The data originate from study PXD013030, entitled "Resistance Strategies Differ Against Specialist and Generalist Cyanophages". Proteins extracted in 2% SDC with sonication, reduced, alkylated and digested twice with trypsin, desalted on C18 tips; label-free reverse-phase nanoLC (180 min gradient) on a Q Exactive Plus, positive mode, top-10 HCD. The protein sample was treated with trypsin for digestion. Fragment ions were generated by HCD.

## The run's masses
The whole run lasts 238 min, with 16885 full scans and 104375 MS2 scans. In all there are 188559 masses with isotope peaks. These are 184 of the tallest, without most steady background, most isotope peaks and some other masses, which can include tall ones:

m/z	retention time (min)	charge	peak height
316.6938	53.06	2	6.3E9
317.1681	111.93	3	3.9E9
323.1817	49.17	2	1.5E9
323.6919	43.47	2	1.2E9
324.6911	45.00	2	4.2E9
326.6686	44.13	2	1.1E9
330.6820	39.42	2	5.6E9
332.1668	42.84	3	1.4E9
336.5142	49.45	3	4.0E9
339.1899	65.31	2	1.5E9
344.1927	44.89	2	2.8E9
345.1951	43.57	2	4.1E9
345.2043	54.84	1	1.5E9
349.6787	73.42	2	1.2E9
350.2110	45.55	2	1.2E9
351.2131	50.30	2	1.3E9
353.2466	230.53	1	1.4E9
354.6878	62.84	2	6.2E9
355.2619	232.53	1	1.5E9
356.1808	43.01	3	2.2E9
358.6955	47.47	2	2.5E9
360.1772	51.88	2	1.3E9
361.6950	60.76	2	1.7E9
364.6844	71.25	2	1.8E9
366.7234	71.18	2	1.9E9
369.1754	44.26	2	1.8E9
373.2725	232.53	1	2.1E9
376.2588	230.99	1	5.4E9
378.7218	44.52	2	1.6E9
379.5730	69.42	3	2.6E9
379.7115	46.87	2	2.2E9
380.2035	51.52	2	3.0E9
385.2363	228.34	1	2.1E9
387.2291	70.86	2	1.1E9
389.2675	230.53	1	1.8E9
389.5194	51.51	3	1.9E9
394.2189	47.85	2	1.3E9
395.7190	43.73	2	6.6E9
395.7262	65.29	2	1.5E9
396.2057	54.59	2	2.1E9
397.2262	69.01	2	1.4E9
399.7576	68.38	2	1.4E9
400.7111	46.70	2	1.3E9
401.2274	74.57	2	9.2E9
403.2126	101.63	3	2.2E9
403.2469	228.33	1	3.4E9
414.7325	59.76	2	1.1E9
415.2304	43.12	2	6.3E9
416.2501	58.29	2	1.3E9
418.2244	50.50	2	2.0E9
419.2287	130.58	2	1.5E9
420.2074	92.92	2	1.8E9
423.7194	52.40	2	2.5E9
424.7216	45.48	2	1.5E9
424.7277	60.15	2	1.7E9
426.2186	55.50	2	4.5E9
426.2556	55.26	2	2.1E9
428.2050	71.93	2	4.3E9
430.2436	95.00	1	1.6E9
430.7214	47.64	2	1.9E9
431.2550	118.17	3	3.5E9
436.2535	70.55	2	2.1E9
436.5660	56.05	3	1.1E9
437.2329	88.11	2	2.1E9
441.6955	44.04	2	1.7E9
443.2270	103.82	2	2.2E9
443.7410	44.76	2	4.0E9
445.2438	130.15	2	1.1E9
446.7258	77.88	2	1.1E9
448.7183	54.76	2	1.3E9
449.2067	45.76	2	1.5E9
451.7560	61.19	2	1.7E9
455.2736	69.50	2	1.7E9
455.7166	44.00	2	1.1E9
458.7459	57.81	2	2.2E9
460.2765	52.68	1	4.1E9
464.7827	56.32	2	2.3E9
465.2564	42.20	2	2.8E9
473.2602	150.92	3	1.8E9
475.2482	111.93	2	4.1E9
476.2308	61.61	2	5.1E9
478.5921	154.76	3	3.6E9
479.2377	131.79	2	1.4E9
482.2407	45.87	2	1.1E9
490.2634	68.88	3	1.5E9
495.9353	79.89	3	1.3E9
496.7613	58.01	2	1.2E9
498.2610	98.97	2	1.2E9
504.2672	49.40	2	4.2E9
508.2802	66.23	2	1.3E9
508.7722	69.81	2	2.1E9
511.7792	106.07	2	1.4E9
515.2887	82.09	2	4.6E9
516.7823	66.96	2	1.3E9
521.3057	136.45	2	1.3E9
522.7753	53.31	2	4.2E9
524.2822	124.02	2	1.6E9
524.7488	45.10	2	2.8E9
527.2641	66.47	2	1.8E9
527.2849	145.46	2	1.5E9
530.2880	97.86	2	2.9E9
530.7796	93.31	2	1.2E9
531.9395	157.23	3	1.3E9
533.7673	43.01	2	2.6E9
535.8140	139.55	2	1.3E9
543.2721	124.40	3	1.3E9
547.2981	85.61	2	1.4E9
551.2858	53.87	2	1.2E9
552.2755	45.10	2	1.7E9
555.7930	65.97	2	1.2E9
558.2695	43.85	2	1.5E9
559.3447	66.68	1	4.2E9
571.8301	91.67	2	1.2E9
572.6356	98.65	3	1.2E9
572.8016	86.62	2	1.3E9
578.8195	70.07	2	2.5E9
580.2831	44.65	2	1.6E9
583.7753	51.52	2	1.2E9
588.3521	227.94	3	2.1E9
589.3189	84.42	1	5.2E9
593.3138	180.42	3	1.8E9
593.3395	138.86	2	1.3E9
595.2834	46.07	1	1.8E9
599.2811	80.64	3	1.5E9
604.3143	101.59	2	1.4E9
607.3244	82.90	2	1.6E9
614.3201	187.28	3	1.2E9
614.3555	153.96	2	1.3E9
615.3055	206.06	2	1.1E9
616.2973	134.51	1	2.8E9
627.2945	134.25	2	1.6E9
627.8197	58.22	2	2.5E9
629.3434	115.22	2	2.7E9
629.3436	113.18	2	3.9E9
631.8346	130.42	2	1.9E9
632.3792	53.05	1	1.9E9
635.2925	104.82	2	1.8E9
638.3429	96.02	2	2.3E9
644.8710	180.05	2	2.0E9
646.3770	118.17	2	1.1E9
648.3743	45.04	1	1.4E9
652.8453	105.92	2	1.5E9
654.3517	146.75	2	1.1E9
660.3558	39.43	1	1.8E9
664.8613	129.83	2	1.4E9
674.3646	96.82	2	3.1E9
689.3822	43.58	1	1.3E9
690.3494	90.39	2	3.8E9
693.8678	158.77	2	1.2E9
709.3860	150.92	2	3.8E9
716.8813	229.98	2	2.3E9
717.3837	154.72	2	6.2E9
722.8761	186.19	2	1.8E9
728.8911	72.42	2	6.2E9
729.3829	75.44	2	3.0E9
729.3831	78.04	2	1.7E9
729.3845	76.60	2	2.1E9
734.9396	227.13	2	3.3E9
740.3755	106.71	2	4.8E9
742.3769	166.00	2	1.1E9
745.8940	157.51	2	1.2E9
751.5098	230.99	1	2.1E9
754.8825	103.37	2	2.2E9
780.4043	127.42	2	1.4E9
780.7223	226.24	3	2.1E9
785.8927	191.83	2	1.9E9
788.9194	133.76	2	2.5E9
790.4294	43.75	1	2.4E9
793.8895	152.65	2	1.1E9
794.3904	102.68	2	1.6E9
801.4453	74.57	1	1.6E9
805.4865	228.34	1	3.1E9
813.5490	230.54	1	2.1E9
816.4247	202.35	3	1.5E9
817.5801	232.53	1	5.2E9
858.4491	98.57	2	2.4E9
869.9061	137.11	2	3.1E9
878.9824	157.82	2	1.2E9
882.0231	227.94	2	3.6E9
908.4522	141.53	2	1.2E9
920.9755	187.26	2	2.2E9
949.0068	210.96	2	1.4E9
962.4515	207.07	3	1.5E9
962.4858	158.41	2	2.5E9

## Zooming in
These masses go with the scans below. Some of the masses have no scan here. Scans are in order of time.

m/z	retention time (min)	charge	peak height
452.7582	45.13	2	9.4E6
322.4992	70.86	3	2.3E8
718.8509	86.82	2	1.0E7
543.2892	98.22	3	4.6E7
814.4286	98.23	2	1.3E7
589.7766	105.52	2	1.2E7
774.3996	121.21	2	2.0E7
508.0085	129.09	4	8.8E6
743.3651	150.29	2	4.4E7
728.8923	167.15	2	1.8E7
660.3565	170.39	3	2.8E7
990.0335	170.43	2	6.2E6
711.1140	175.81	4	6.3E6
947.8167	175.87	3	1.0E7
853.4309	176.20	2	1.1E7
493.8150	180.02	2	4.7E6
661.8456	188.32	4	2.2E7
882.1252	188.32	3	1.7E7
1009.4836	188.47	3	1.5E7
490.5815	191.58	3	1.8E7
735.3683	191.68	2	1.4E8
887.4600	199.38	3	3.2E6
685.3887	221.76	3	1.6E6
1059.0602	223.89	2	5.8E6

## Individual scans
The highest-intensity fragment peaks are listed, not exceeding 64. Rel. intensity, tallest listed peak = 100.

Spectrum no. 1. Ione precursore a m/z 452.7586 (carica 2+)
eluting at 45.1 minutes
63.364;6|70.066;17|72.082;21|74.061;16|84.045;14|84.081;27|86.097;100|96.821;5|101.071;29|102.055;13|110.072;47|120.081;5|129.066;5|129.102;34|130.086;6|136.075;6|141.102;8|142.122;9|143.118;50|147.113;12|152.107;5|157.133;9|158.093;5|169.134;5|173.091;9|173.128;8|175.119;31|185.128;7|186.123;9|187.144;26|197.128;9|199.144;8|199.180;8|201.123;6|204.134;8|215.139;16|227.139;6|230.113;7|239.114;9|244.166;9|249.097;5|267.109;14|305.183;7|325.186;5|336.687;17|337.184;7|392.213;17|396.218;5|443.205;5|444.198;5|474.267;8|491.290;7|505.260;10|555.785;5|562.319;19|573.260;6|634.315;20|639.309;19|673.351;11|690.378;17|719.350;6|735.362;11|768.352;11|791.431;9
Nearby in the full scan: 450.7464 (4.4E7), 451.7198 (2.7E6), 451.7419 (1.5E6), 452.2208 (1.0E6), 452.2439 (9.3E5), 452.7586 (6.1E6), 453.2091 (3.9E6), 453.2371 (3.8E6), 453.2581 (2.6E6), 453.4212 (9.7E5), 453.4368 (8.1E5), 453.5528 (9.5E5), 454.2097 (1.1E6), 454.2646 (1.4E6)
Sequences that fit:
  LTQAVSTGK (confident, 99%)
Fragment annotation:
86.097 → immonium L/I
129.102 → y1-H2O
101.071 → immonium Q
84.081 → immonium K-NH3
187.144 → a2
72.082 → immonium V
562.319 → y6
392.213 → y4
336.687 → y7-H2O++
690.378 → y7
74.061 → immonium T
215.139 → b2
84.045 → immonium Q-NH3
147.113 → y1
673.351 → y7-NH3
197.128 → b2-H2O
186.123 → y2-H2O
791.431 → y8
204.134 → y2
305.183 → y3
130.086 → y1-NH3
396.218 → y8++
325.186 → b3-H2O

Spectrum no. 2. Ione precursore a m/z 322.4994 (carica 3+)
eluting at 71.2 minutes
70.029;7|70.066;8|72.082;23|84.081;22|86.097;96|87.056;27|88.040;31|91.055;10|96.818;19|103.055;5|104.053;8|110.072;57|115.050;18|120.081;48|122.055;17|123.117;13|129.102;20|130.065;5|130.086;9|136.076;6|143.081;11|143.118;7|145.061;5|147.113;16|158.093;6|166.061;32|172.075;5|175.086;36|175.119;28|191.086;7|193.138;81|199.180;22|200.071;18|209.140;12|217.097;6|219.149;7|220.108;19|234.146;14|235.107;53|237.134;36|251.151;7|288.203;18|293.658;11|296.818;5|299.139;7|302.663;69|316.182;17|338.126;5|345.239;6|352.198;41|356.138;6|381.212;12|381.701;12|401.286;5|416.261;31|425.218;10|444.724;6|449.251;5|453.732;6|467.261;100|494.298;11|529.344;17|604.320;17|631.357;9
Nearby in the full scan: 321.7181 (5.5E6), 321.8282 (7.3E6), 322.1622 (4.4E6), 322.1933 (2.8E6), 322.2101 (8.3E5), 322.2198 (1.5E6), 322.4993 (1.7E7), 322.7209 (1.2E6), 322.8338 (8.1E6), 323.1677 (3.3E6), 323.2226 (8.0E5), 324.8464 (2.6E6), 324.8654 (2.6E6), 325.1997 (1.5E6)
Sequences that fit: not identified

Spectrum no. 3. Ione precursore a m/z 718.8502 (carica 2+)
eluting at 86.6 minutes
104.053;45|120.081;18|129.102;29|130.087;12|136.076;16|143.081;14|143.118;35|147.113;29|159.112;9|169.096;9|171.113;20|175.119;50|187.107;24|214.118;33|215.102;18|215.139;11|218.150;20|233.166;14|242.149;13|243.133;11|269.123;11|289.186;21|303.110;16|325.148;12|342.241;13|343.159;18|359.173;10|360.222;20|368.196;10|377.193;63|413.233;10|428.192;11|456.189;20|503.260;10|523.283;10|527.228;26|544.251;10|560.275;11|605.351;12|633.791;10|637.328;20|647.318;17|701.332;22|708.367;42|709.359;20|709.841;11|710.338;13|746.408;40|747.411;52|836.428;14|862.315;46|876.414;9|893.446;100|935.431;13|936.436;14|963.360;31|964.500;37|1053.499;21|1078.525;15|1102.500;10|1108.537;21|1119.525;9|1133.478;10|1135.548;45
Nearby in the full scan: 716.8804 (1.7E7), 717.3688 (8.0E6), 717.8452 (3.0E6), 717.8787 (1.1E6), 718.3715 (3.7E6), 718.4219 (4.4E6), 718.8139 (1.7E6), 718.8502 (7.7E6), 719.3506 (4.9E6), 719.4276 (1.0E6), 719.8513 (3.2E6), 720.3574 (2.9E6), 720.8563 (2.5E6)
Sequences that fit:
  GLMGNAGQANYAAAK (confident, 99%)
Fragment annotation:
893.446 → y9
1135.548 → y12
104.053 → immonium M
708.367 → y7
143.118 → a2
214.118 → internal AAA
147.113 → y1
129.102 → y1-H2O
527.228 → b6-NH3
289.186 → y3
218.150 → y2
456.189 → b5-NH3
360.222 → y4
637.328 → y6
171.113 → b2
303.110 → internal MGN
136.076 → immonium Y
1078.525 → y11
143.081 → internal AA
836.428 → y8
710.338 → parent-NH3++
130.087 → y1-NH3
709.841 → parent-H2O++
633.791 → y13++
359.173 → b4
523.283 → y5
544.251 → b6
876.414 → y9-NH3

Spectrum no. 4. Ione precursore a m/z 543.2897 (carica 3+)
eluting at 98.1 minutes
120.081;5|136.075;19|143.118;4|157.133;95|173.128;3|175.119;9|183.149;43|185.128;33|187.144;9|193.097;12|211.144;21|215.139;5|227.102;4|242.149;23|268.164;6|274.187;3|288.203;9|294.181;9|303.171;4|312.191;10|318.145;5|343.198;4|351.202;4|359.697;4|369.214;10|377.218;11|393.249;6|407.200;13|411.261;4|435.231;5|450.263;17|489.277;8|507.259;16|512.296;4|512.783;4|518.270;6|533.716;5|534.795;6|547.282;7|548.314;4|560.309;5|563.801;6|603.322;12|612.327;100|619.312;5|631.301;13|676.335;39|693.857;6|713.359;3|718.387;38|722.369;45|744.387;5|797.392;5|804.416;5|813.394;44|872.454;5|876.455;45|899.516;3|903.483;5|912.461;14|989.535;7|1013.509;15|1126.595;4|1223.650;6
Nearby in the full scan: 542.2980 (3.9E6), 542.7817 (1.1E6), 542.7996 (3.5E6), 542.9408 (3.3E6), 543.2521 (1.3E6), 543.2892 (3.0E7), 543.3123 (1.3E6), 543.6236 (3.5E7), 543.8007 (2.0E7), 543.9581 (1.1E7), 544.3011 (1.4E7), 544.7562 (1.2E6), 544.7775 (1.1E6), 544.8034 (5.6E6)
Sequences that fit:
  AIGYPLTVHGTGGQTR (confident, 99%)
Fragment annotation:
612.327 → y12++
157.133 → a2
722.369 → y14++
813.394 → y8
183.149 → internal PL-CO
676.335 → y7
185.128 → b2
242.149 → b3
211.144 → internal PL
136.075 → immonium Y
507.259 → y10++
1013.509 → y10
912.461 → y9
407.200 → y8++
603.322 → y12-H2O++
312.191 → internal PLT
175.119 → y1
187.144 → internal LT-CO
294.181 → internal PLT-H2O
693.857 → y13++
563.801 → y11++
518.270 → y5
1223.650 → y12
215.139 → internal LT
619.312 → y6
318.145 → internal GYP
548.314 → internal PLTVH
411.261 → internal PLTV
1126.595 → y11
713.359 → y14-H2O++

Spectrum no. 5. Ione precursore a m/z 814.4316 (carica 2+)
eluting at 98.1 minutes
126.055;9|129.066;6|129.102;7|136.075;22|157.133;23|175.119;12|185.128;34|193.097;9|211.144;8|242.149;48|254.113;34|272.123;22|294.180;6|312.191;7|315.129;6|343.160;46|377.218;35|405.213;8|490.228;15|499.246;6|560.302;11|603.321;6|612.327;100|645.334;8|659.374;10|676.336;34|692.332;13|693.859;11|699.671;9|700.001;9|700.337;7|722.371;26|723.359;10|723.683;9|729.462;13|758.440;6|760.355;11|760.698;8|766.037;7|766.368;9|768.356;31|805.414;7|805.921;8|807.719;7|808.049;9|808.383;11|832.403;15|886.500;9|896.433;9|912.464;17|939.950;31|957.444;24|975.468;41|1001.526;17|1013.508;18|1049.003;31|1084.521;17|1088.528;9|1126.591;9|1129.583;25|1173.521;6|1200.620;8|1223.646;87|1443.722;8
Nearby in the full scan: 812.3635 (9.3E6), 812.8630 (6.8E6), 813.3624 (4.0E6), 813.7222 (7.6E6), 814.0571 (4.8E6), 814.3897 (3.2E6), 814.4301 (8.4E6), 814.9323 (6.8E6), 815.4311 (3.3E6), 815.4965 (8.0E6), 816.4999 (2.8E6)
The same neutral mass as scan 4, at another charge and at about the same time. Shared peaks include scan 4's y7, y9, y10, y11, y12, y12++, y13++ and y14++.
Sequences that fit:
  AIGYPLTVHGTGGQTR (confident, 99%)
Fragment annotation:
612.327 → y12++
1223.646 → y12
242.149 → b3
377.218 → a4
185.128 → b2
676.336 → y7
722.371 → y14++
157.133 → a2
136.075 → immonium Y
1013.508 → y10
912.464 → y9
175.119 → y1
693.859 → y13++
1126.591 → y11
805.921 → parent-NH3++
1443.722 → y14
405.213 → b4
211.144 → internal PL
312.191 → internal PLT
294.180 → internal PLT-H2O
603.321 → y12-H2O++

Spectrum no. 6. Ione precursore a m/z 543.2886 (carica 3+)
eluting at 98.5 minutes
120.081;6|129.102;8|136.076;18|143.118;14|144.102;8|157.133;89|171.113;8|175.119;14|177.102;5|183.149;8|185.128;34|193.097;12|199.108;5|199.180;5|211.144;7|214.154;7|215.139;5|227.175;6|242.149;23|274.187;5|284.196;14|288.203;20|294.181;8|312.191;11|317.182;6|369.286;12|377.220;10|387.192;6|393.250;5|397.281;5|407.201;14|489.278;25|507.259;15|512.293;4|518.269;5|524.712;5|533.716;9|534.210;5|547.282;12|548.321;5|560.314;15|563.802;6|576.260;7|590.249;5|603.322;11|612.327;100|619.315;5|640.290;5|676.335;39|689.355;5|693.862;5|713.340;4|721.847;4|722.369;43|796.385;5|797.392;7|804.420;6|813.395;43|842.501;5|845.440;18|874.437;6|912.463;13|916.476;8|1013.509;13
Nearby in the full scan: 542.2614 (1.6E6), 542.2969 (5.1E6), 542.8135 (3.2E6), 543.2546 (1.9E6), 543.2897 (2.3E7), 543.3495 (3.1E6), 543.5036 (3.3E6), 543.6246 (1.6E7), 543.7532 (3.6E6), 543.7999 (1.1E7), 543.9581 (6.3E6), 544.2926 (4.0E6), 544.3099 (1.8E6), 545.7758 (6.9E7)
Same precursor as scan 4 and at about the same time. Recurring here: that scan's y8++, y9, y10, y10++, y11++, y12++, y13++ and y14++.
Sequences that fit:
  AIGYPLTVHGTGGQTR (confident, 99%)
Fragment annotation:
612.327 → y12++
157.133 → a2
722.369 → y14++
813.395 → y8
676.335 → y7
185.128 → b2
242.149 → b3
136.076 → immonium Y
507.259 → y10++
175.119 → y1
143.118 → internal IG-CO
407.201 → y8++
912.463 → y9
1013.509 → y10
312.191 → internal PLT
603.322 → y12-H2O++
183.149 → internal PL-CO
294.181 → internal PLT-H2O
171.113 → internal IG
211.144 → internal PL
214.154 → a3
563.802 → y11++
215.139 → internal LT
693.862 → y13++
548.321 → internal PLTVH
518.269 → y5
619.315 → y6

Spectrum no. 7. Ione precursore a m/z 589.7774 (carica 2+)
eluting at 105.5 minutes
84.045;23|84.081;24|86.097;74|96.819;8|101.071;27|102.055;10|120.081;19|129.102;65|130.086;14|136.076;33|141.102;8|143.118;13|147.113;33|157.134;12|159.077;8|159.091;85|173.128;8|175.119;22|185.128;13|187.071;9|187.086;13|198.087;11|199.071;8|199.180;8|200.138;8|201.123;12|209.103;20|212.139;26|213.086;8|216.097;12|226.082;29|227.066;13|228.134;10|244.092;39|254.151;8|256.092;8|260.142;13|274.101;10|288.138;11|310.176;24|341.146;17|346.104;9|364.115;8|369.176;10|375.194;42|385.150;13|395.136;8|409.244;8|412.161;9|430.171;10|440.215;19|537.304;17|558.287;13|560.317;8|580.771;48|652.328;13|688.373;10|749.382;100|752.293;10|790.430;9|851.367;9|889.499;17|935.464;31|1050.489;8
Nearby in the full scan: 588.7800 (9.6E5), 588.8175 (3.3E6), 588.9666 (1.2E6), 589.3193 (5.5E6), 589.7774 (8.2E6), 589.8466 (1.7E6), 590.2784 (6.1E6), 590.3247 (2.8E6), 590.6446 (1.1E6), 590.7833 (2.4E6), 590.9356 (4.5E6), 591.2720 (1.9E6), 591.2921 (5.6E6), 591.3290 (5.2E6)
Sequences that fit:
  QDWPDQVYK (confident, 99%)
Fragment annotation:
749.382 → y6
159.091 → immonium W
129.102 → y1-H2O
580.771 → parent-H2O++
375.194 → y6++
244.092 → b2
147.113 → y1
136.076 → immonium Y
935.464 → y7
226.082 → b2-H2O
101.071 → a1
84.081 → immonium K-NH3
310.176 → y2
84.045 → immonium Q-NH3
440.215 → internal PDQV
537.304 → y4
341.146 → internal PDQ
130.086 → y1-NH3
652.328 → y5
227.066 → b2-NH3
216.097 → a2
752.293 → b6-H2O
430.171 → b3
228.134 → internal QV
412.161 → b3-H2O
851.367 → b7-H2O
200.138 → internal QV-CO
213.086 → internal PD
409.244 → y3
1050.489 → y8

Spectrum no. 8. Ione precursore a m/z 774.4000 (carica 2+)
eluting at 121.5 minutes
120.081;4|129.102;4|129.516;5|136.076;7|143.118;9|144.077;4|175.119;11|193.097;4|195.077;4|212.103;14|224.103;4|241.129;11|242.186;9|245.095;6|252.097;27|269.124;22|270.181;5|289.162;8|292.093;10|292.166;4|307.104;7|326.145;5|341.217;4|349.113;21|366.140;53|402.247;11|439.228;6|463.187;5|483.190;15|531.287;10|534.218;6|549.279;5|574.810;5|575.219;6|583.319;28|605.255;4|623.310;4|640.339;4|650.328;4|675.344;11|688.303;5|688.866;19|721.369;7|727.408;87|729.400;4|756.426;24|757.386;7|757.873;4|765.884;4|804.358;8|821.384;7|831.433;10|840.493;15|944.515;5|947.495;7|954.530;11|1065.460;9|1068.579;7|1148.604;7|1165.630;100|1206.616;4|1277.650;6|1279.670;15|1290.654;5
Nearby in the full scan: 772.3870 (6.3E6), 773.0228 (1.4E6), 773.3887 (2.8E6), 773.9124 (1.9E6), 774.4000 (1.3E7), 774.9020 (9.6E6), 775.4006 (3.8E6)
Sequences that fit: unassigned

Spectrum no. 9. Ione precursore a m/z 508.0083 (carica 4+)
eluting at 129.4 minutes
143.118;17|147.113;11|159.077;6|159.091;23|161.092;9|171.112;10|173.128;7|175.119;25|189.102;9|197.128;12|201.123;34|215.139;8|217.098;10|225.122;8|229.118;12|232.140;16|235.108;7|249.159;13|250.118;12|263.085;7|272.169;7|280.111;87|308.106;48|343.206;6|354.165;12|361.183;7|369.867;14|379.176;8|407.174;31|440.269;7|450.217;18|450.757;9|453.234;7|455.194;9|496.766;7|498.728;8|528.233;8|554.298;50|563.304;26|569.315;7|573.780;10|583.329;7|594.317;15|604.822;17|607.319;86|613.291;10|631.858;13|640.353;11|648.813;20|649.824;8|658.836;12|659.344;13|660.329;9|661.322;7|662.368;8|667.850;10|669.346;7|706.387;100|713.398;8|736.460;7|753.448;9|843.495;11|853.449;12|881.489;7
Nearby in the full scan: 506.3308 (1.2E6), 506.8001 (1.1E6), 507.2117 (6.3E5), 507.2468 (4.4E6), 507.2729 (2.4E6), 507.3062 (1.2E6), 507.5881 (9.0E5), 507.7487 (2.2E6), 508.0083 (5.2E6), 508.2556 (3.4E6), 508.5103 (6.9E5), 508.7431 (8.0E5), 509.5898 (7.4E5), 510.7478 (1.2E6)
Sequences that fit:
  IYGTAWETPEQLAEHKR (confident, 99%)
Fragment annotation:
554.298 → y9++
175.119 → y1
159.091 → immonium W
604.822 → y10++
369.867 → y9+++
249.159 → a2
640.353 → y5
660.329 → y11-H2O++
881.489 → y7
569.315 → y4
669.346 → y11++
496.766 → y8-H2O++
440.269 → y3

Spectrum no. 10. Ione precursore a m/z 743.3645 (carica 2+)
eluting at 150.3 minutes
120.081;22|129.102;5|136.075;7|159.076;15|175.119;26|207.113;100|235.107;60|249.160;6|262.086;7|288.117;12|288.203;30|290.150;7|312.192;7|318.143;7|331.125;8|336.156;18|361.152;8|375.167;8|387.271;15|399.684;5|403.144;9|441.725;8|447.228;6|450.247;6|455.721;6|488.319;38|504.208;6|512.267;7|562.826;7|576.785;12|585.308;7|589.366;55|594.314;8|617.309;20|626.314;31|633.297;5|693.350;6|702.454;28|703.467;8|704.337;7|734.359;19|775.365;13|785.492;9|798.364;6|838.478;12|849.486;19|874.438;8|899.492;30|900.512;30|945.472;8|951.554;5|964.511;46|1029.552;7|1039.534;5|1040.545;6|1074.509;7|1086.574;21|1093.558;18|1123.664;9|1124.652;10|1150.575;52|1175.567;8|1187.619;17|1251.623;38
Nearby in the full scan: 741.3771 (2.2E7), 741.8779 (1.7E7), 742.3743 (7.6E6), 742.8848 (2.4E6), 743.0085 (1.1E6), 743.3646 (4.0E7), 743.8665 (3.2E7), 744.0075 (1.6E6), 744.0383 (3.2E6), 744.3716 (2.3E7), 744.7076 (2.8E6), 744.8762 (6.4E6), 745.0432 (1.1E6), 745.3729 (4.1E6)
Sequences that fit:
  SFTGEDM(+15.99)LTTVLR (confident, 99%)
Fragment annotation:
207.113 → a2
235.107 → b2
589.366 → y5
1150.575 → y10
964.511 → y8
488.319 → y4
1251.623 → y11
626.314 → y11++
288.203 → y2
900.512 → y8-CH4SO
702.454 → y6
175.119 → y1
120.081 → immonium F
1086.574 → y10-CH4SO
617.309 → y11-H2O++
849.486 → y7
734.359 → parent-H2O++
1093.558 → y9
336.156 → b3
1187.619 → y11-CH4SO
387.271 → y3
159.076 → internal TG
288.117 → internal TGE
403.144 → internal TGED
785.492 → y7-CH4SO
375.167 → b4-H2O
594.314 → y11-CH4SO++
318.143 → b3-H2O
1029.552 → y9-CH4SO
504.208 → b5-H2O

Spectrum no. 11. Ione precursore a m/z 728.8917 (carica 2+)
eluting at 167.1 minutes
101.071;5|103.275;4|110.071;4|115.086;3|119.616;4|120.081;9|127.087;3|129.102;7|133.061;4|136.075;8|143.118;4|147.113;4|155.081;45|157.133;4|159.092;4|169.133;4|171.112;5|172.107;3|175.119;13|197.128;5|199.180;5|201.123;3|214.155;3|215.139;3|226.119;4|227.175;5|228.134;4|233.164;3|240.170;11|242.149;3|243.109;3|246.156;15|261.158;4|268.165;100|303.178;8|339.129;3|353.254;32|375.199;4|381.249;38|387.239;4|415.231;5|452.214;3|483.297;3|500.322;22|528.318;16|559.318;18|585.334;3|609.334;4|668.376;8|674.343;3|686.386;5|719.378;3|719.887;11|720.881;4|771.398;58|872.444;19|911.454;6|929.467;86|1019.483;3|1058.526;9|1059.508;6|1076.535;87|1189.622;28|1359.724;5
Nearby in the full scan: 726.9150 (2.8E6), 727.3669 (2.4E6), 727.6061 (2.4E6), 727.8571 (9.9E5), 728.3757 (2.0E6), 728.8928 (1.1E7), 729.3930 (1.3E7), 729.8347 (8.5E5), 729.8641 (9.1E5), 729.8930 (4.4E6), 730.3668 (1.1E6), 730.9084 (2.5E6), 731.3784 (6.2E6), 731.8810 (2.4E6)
Sequences that fit:
  PGLLFGTPDAIEAR (confident, 99%)
Fragment annotation:
268.165 → b3
1076.535 → y10
929.467 → y9
771.398 → y7
155.081 → b2
381.249 → b4
353.254 → a4
1189.622 → y11
500.322 → a5
872.444 → y8
559.318 → y5
528.318 → b5
246.156 → y2
175.119 → y1
719.887 → parent-H2O++
240.170 → a3
120.081 → immonium F
1058.526 → y10-H2O
668.376 → b7-H2O
911.454 → y9-H2O
1059.508 → y10-NH3
199.180 → internal LL-CO
686.386 → b7
227.175 → internal LL
171.112 → internal GL
1359.724 → y13
375.199 → y3
261.158 → internal LF
143.118 → internal GL-CO
127.087 → a2
674.343 → y6
233.164 → internal LF-CO
585.334 → b6

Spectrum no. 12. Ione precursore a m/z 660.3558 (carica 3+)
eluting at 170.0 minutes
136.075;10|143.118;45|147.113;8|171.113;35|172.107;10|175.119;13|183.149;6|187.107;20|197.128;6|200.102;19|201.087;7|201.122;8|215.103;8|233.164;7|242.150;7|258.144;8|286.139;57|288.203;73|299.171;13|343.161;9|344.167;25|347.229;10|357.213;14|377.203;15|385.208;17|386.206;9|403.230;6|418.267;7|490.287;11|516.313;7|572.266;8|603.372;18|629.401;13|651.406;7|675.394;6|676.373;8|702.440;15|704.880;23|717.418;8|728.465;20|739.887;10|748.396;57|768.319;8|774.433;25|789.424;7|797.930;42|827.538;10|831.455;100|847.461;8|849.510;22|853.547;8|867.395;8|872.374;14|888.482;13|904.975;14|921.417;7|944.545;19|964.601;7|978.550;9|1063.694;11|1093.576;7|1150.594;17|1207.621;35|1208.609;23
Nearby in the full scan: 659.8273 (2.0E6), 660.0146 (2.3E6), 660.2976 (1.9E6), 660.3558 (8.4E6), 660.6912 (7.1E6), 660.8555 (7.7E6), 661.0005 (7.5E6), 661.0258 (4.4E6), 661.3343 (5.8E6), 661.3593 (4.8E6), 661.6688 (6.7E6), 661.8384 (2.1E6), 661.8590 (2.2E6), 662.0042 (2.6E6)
Sequences that fit:
  GIDVVSGGTDNHVVLLDLR (confident, 99%)
Fragment annotation:
288.203 → y2
286.139 → b3
748.396 → y14++
143.118 → a2
797.930 → y15++
171.113 → b2
704.880 → y13++
187.107 → internal VS
728.465 → y6
385.208 → b4
904.975 → y17++
357.213 → a4
629.401 → y5
175.119 → y1
739.887 → y14-NH3++
827.538 → y7
386.206 → y3-NH3
676.373 → y12++
258.144 → a3
215.103 → internal DV
847.461 → y16++
789.424 → y15-NH3++
964.601 → y8
516.313 → y4
403.230 → y3

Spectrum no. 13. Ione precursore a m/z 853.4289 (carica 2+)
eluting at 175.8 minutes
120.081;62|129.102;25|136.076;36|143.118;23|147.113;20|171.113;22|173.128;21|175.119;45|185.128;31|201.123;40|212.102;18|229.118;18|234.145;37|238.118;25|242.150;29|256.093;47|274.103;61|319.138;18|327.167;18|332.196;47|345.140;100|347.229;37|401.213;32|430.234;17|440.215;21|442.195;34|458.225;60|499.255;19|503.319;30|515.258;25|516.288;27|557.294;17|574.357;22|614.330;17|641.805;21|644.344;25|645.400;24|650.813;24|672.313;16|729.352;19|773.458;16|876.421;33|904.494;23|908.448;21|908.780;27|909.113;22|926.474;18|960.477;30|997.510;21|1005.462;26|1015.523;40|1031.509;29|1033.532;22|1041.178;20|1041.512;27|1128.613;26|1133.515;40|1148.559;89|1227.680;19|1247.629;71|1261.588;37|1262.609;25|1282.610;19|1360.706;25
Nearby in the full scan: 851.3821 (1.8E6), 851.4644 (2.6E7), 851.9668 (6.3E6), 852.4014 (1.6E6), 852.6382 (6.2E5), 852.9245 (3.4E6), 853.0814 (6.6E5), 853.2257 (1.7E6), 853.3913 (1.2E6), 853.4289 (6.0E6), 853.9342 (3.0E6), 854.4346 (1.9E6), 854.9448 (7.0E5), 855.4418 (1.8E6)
Sequences that fit:
  IAFLQQEFDVNPER (confident, 99%)
Fragment annotation:
120.081 → immonium F
332.196 → b3
175.119 → y1
1133.515 → y9
1261.588 → y10
876.421 → y7
401.213 → y3
185.128 → b2
960.477 → b8-NH3
1005.462 → y8
515.258 → y4
440.215 → internal VNPE
729.352 → y6
614.330 → y5
Another precursor seems to contribute: DSAALVDEMQAAGVISK/2 at m/z 852.93, with y1 147.113, y2 234.145, b3 274.103, b4 345.140, y3 347.229, b5 458.225, y5 503.319, b6 557.294, y6 574.357, y9 904.494, y10 1033.532, y11 1148.559, y12 1247.629, y13 1360.706

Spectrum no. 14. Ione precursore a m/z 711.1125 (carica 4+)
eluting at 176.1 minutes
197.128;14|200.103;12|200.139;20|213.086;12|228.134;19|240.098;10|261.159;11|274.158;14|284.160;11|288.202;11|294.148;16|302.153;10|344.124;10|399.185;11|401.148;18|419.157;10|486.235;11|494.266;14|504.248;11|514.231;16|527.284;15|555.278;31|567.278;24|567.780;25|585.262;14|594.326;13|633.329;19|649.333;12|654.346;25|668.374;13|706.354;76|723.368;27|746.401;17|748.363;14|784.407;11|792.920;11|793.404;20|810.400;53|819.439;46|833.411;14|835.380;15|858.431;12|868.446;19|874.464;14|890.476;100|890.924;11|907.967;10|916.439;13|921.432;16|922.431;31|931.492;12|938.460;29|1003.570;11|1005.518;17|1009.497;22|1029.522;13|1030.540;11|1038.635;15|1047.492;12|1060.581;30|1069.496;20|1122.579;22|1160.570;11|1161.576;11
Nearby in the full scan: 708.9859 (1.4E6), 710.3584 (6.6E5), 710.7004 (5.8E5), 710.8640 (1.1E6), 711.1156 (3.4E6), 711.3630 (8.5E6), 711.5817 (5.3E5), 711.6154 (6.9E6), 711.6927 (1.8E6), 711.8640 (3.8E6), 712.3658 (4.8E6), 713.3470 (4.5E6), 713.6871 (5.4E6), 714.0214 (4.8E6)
Sequences that fit:
  SPVDGVVFDLKPTATGFTAQSTQTVM(+15.99)K (confident, 99%)
Fragment annotation:
810.400 → y7
555.278 → b6
938.460 → y8
723.368 → y6
654.346 → b7
1009.497 → y9
746.401 → y7-CH4SO
921.432 → y8-NH3
294.148 → y2
527.284 → a6
494.266 → y4
874.464 → y8-CH4SO
1029.522 → b10
916.439 → b9
399.185 → b4
792.920 → b16++
784.407 → b16-NH3++
284.160 → b3
907.967 → b18-H2O++

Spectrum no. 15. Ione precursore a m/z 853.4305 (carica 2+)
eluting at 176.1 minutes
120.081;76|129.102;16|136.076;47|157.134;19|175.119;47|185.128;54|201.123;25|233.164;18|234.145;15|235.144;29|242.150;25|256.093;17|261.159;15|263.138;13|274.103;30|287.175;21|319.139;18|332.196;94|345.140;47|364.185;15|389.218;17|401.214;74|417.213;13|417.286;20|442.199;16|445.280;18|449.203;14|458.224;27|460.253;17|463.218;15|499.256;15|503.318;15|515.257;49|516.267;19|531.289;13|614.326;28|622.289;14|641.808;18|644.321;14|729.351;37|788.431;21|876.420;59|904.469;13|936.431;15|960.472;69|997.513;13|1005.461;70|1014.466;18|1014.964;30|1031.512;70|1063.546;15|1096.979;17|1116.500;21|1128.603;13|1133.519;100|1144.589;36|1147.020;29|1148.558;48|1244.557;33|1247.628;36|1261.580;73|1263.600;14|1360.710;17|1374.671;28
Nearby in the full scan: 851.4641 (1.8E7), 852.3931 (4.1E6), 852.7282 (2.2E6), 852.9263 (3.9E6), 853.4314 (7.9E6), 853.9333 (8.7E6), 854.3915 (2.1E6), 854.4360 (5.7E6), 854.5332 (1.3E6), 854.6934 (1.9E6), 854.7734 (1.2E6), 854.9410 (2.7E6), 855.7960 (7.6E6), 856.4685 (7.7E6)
Same precursor as scan 13 and at about the same time. Recurring here: that scan's y3, y4, y5, y6, y7, y8, y9 and y10.
Sequences that fit:
  IAFLQQEFDVNPER (confident, 99%)
Fragment annotation:
1133.519 → y9
332.196 → b3
120.081 → immonium F
401.214 → y3
1261.580 → y10
1005.461 → y8
876.420 → y7
185.128 → b2
515.257 → y4
175.119 → y1
729.351 → y6
1244.557 → y10-NH3
614.326 → y5
1374.671 → y11
242.150 → internal LQ
1116.500 → y9-NH3
417.286 → a4
157.134 → a2
445.280 → b4
233.164 → internal FL-CO
460.253 → internal AFLQ
389.218 → internal FLQ
261.159 → internal FL
622.289 → y10-H2O++

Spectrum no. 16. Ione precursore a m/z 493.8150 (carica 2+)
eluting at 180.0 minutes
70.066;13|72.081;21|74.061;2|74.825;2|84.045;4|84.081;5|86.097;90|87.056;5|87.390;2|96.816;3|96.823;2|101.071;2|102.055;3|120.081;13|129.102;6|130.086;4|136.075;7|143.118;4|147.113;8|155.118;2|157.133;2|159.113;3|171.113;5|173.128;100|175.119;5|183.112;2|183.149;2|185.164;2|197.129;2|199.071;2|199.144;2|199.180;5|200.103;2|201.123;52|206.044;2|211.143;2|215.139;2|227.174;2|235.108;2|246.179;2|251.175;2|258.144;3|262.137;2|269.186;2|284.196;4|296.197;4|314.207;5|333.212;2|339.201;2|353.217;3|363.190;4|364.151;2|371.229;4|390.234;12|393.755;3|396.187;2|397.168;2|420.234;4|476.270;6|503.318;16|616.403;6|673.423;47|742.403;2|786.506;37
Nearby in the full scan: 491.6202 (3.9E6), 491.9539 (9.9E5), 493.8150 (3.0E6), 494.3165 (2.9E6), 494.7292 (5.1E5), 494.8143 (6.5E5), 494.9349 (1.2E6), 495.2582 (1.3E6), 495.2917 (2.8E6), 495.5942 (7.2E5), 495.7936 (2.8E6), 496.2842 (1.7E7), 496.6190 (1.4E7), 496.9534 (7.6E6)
Sequences that fit:
  SLLGIIGSVK (confident, 99%)
Fragment annotation:
173.128 → a2
86.097 → immonium L/I
201.123 → b2
673.423 → y7
786.506 → y8
72.081 → immonium V
503.318 → y5
390.234 → y4
147.113 → y1
129.102 → y1-H2O
616.403 → y6
171.113 → internal LG
84.081 → immonium K-NH3
199.180 → internal LL-CO
314.207 → b3
296.197 → b3-H2O
143.118 → internal LG-CO
284.196 → internal LLG
130.086 → y1-NH3
371.229 → b4
393.755 → y8++
258.144 → internal IGS
353.217 → b4-H2O
227.174 → internal LL
333.212 → y3
246.179 → y2
183.112 → b2-H2O

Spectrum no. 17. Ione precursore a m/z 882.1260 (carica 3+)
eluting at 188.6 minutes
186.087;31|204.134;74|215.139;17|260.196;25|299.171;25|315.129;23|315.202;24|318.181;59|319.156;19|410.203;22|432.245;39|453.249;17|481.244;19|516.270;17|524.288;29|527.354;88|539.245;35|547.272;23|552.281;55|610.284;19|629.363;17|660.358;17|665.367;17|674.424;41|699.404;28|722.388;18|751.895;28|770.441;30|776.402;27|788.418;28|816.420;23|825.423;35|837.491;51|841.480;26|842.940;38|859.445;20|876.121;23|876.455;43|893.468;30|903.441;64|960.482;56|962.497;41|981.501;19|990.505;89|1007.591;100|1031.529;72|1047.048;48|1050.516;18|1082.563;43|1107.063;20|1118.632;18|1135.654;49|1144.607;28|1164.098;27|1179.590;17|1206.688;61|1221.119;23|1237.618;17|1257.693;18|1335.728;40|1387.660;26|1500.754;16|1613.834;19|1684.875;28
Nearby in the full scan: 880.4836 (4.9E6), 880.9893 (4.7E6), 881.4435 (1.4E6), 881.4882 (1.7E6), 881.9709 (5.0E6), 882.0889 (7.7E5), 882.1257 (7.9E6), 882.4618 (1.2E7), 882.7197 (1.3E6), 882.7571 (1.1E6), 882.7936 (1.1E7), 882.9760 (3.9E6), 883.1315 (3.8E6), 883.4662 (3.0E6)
Sequences that fit:
  GLFYAIGHTPNTDLLKDQIDLDGK (confident, 99%)
Fragment annotation:
990.505 → y18++
204.134 → y2
1031.529 → y9
903.441 → y8
318.181 → b3
552.281 → b5
1047.048 → y19++
876.455 → parent-NH3+++
1082.563 → y20++
432.245 → y4
842.940 → y15++
825.423 → y22+++
893.468 → y16++
524.288 → a5
788.418 → y7
1684.875 → y15
1164.098 → y21++
776.402 → y21+++
1387.660 → b13
547.272 → y5
876.121 → parent-H2O+++
1221.119 → b22++
1107.063 → b20++
859.445 → b8
1613.834 → b15
481.244 → b4
981.501 → y18-H2O++
1257.693 → y11
722.388 → b7
516.270 → y9++
453.249 → a4
660.358 → y6
665.367 → b6
1237.618 → y22++
1500.754 → b14

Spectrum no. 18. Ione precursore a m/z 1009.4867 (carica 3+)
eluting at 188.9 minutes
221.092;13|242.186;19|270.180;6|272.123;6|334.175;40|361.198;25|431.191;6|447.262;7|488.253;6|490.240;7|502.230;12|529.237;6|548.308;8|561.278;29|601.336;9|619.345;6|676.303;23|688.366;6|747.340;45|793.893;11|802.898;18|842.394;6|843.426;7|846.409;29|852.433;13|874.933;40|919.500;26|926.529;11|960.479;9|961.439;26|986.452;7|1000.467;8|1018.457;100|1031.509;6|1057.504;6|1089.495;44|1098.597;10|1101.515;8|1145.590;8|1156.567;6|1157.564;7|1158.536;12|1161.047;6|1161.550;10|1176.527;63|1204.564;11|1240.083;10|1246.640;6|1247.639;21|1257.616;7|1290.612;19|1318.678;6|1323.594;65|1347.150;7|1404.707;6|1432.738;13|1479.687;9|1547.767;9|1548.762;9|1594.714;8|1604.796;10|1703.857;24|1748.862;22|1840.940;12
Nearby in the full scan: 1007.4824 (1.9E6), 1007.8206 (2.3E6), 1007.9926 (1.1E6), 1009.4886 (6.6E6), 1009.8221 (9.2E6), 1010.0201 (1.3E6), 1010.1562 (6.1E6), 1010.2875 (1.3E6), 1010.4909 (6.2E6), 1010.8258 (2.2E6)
Sequences that fit:
  GYLLTASGRPETSVDGVFSAGDVADAEWR (confident, 99%)
Fragment annotation:
1018.457 → y9
1323.594 → y12
1176.527 → y11
747.340 → y6
1089.495 → y10
334.175 → b3
561.278 → y4
846.409 → y7
919.500 → b9
961.439 → y8
361.198 → y2
1703.857 → b17
676.303 → y5
1290.612 → y25++
802.898 → b16++
1432.738 → b14
221.092 → b2
852.433 → b17++
1204.564 → y23++
793.893 → b16-H2O++
1604.796 → b16
1240.083 → y24++
1161.550 → y22++ isotope
1548.762 → b15 isotope
1479.687 → y14
1547.767 → b15
960.479 → b19-H2O++
601.336 → b6-H2O
1594.714 → y15
1145.590 → b11
548.308 → b5
447.262 → b4
490.240 → y3
1347.150 → y26++
843.426 → b17-H2O++
619.345 → b6
1246.640 → b12
688.366 → b7-H2O
1161.047 → y22++
272.123 → internal VDG

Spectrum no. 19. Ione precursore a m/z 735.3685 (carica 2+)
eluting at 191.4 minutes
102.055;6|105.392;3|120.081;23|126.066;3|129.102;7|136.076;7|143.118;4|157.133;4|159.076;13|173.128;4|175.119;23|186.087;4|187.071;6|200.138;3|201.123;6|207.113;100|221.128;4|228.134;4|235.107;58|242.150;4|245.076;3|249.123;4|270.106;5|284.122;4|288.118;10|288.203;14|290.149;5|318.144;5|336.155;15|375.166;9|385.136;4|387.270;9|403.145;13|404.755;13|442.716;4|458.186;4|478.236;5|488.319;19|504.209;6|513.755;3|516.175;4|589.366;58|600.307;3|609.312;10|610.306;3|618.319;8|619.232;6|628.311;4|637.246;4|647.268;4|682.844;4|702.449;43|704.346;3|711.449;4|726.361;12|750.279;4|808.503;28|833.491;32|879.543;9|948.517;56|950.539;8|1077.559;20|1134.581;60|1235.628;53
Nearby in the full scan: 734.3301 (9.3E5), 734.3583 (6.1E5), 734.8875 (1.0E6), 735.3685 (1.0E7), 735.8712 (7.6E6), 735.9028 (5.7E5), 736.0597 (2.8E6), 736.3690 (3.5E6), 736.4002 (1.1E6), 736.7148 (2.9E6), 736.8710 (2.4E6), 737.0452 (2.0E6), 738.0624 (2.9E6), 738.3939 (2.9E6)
Relative to scan 10, this peptide measures about 15.99 Da lighter. Shared peaks include that scan's b2, b3, y1, y2, y3, y4, y5 and y6. Shifted by that mass: scan 10's y7 to 833.491, y8 to 948.517, y9 to 1077.559, y10 to 1134.581, y11 to 1235.628.
Sequences that fit:
  SFTGEDMLTTVLR (confident, 99%)
Fragment annotation:
207.113 → a2
1134.581 → y10
589.366 → y5
235.107 → b2
948.517 → y8
1235.628 → y11
702.449 → y6
833.491 → y7
175.119 → y1
120.081 → immonium F
1077.559 → y9
488.319 → y4
336.155 → b3
288.203 → y2
159.076 → internal TG
403.145 → internal TGED
726.361 → parent-H2O++
288.118 → internal TGE
609.312 → y11-H2O++
387.270 → y3
375.166 → b4-H2O
618.319 → y11++
504.209 → b5-H2O
187.071 → internal GE
201.123 → internal TV
619.232 → b6-H2O
102.055 → immonium E
270.106 → internal TGE-H2O
318.144 → b3-H2O
173.128 → internal TV-CO
249.123 → internal FT
750.279 → b7-H2O
682.844 → y12-H2O++
637.246 → b6
221.128 → internal FT-CO
245.076 → internal ED

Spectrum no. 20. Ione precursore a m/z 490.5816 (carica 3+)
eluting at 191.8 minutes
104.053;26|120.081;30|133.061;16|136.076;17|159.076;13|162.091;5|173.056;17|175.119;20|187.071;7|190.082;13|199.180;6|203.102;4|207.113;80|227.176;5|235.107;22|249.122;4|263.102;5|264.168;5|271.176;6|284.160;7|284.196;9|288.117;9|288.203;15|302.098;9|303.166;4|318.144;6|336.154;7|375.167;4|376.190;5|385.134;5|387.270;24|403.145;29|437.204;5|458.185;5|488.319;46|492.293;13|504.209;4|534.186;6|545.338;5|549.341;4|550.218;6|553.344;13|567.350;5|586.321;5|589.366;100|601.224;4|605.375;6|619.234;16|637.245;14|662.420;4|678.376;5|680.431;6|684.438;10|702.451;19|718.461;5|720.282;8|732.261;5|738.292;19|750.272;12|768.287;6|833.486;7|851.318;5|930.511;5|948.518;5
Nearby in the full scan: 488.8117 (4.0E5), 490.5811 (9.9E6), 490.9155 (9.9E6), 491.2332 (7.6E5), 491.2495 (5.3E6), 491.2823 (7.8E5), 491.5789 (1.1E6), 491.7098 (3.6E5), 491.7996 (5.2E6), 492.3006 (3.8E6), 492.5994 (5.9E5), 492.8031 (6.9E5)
The same neutral mass as scan 19, at another charge and at about the same time. Recurring here: that scan's y1, y2, y3, y4, y5, y6, y7 and y8.
Sequences that fit:
  SFTGEDMLTTVLR (confident, 99%)
Fragment annotation:
589.366 → y5
207.113 → a2
488.319 → y4
120.081 → immonium F
403.145 → internal TGED
104.053 → immonium M
387.270 → y3
235.107 → b2
175.119 → y1
702.451 → y6
619.234 → b6-H2O
288.203 → y2
637.245 → b6
159.076 → internal TG
750.272 → b7-H2O
684.438 → y6-H2O
302.098 → internal GED
288.117 → internal TGE
336.154 → b3
833.486 → y7
187.071 → internal GE
768.287 → b7
271.176 → y2-NH3
318.144 → b3-H2O
948.518 → y8
930.511 → y8-H2O
504.209 → b5-H2O
375.167 → b4-H2O
203.102 → internal TT
249.122 → internal FT

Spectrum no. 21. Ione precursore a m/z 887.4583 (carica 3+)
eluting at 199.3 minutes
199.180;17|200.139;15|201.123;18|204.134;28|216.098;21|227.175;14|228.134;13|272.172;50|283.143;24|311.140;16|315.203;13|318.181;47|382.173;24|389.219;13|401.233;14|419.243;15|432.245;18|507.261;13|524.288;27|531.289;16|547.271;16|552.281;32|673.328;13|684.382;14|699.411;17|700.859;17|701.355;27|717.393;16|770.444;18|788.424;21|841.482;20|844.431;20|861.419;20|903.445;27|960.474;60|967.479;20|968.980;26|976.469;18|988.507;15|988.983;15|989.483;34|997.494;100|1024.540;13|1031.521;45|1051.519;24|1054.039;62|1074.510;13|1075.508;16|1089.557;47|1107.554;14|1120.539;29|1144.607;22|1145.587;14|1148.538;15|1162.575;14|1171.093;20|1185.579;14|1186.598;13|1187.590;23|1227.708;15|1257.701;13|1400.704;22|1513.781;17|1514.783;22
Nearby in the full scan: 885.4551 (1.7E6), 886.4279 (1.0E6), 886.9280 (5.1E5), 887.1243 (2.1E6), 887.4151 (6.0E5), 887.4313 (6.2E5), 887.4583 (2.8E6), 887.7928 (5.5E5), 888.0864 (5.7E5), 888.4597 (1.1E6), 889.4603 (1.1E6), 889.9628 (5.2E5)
Sequences that fit:
  GLFYAIGH(+15.99)TPNTDLLKDQIDLDGK (unlikely, 35%)
  GLFYAIGHTP(+15.99)NTDLLKDQIDLDGK (unlikely, 35%)
Fragment annotation (first sequence):
318.181 → b3
1031.521 → y9
989.483 → y18-H2O++
552.281 → b5
204.134 → y2
903.445 → y8
524.288 → a5
382.173 → internal FYA
1187.590 → b11
1144.607 → y10
788.424 → y7
432.245 → y4
976.469 → b9
547.271 → y5
507.261 → y9-H2O++
1257.701 → y11

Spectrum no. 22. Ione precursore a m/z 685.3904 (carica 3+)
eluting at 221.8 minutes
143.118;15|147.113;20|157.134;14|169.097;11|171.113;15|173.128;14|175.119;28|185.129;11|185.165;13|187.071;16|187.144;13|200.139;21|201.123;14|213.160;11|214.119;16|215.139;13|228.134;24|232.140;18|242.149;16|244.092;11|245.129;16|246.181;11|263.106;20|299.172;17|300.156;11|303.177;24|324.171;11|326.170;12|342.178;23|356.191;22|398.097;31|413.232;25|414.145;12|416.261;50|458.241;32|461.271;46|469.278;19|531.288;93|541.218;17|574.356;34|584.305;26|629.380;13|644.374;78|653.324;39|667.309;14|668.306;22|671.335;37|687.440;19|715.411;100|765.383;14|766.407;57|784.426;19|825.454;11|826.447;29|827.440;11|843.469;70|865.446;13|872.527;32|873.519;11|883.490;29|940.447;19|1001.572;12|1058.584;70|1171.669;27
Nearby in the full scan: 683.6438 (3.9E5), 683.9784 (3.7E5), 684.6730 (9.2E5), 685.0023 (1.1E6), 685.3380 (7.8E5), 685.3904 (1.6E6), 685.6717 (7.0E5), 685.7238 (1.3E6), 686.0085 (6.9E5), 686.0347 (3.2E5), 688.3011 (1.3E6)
Sequences that fit:
  (+57.02)-VAAGLDSLVLGEGQILSQVK (likely, 70%)
Fragment annotation:
1058.584 → y10
766.407 → b8-H2O
461.271 → y4
653.324 → b7-H2O
671.335 → b7
574.356 → y5
872.527 → y8
883.490 → b9
1171.669 → y11
584.305 → b6
228.134 → b2
356.191 → b4
200.139 → a2
147.113 → y1
687.440 → y6
784.426 → b8
469.278 → b5
299.172 → b3
242.149 → internal AGL
1001.572 → y9
246.181 → y2
300.156 → internal LGE
244.092 → internal GEG

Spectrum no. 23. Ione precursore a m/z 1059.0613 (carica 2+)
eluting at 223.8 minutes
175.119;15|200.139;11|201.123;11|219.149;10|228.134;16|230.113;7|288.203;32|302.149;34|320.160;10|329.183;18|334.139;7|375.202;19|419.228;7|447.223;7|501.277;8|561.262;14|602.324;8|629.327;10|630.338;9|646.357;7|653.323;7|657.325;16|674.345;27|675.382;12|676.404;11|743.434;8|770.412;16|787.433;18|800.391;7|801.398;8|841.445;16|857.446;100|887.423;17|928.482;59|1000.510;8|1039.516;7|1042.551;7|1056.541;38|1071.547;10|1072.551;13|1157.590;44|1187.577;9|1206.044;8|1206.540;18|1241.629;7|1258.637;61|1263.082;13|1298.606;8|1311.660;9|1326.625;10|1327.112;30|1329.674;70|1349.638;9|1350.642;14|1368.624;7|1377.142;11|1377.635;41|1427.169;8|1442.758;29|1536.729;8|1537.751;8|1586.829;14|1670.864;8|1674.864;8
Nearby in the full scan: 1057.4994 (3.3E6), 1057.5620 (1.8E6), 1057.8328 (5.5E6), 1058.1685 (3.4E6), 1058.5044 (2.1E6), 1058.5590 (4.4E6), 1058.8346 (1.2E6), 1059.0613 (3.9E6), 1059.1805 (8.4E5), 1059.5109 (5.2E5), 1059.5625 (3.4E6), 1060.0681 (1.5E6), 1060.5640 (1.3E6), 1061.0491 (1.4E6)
Sequences that fit: no confident match
A peptide near this m/z would explain some peaks: ATFVTGAINSEDDADKSVYDALSFSYDLR/3 at m/z 1057.50, with y1 175.119, y2 288.203, b3 320.160, b4 419.228, y5 653.323, y6 800.391, y7 887.423, y8 1000.510, y9 1071.547, y11 1349.638

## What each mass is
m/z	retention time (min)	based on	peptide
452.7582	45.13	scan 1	LTQAVSTGK
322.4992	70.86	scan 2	no label
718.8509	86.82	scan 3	GLMGNAGQANYAAAK
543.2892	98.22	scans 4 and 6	AIGYPLTVHGTGGQTR
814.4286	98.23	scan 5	AIGYPLTVHGTGGQTR
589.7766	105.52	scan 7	QDWPDQVYK
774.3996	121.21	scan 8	no label
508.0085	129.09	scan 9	IYGTAWETPEQLAEHKR
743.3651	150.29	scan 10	SFTGEDM(+15.99)LTTVLR
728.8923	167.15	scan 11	PGLLFGTPDAIEAR
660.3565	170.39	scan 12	GIDVVSGGTDNHVVLLDLR
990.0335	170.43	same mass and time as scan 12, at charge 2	GIDVVSGGTDNHVVLLDLR
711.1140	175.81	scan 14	SPVDGVVFDLKPTATGFTAQSTQTVM(+15.99)K
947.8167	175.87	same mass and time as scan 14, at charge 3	SPVDGVVFDLKPTATGFTAQSTQTVM(+15.99)K
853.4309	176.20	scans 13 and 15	IAFLQQEFDVNPER
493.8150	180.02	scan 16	SLLGIIGSVK
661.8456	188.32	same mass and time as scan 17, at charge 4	GLFYAIGHTPNTDLLKDQIDLDGK
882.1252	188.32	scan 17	GLFYAIGHTPNTDLLKDQIDLDGK
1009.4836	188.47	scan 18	GYLLTASGRPETSVDGVFSAGDVADAEWR
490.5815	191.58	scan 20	SFTGEDMLTTVLR
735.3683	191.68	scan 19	SFTGEDMLTTVLR
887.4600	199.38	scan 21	GLFYAIGH(+15.99)TPNTDLLKDQIDLDGK (only a guess)
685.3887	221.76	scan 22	(+57.02)-VAAGLDSLVLGEGQILSQVK (uncertain)
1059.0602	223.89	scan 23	no label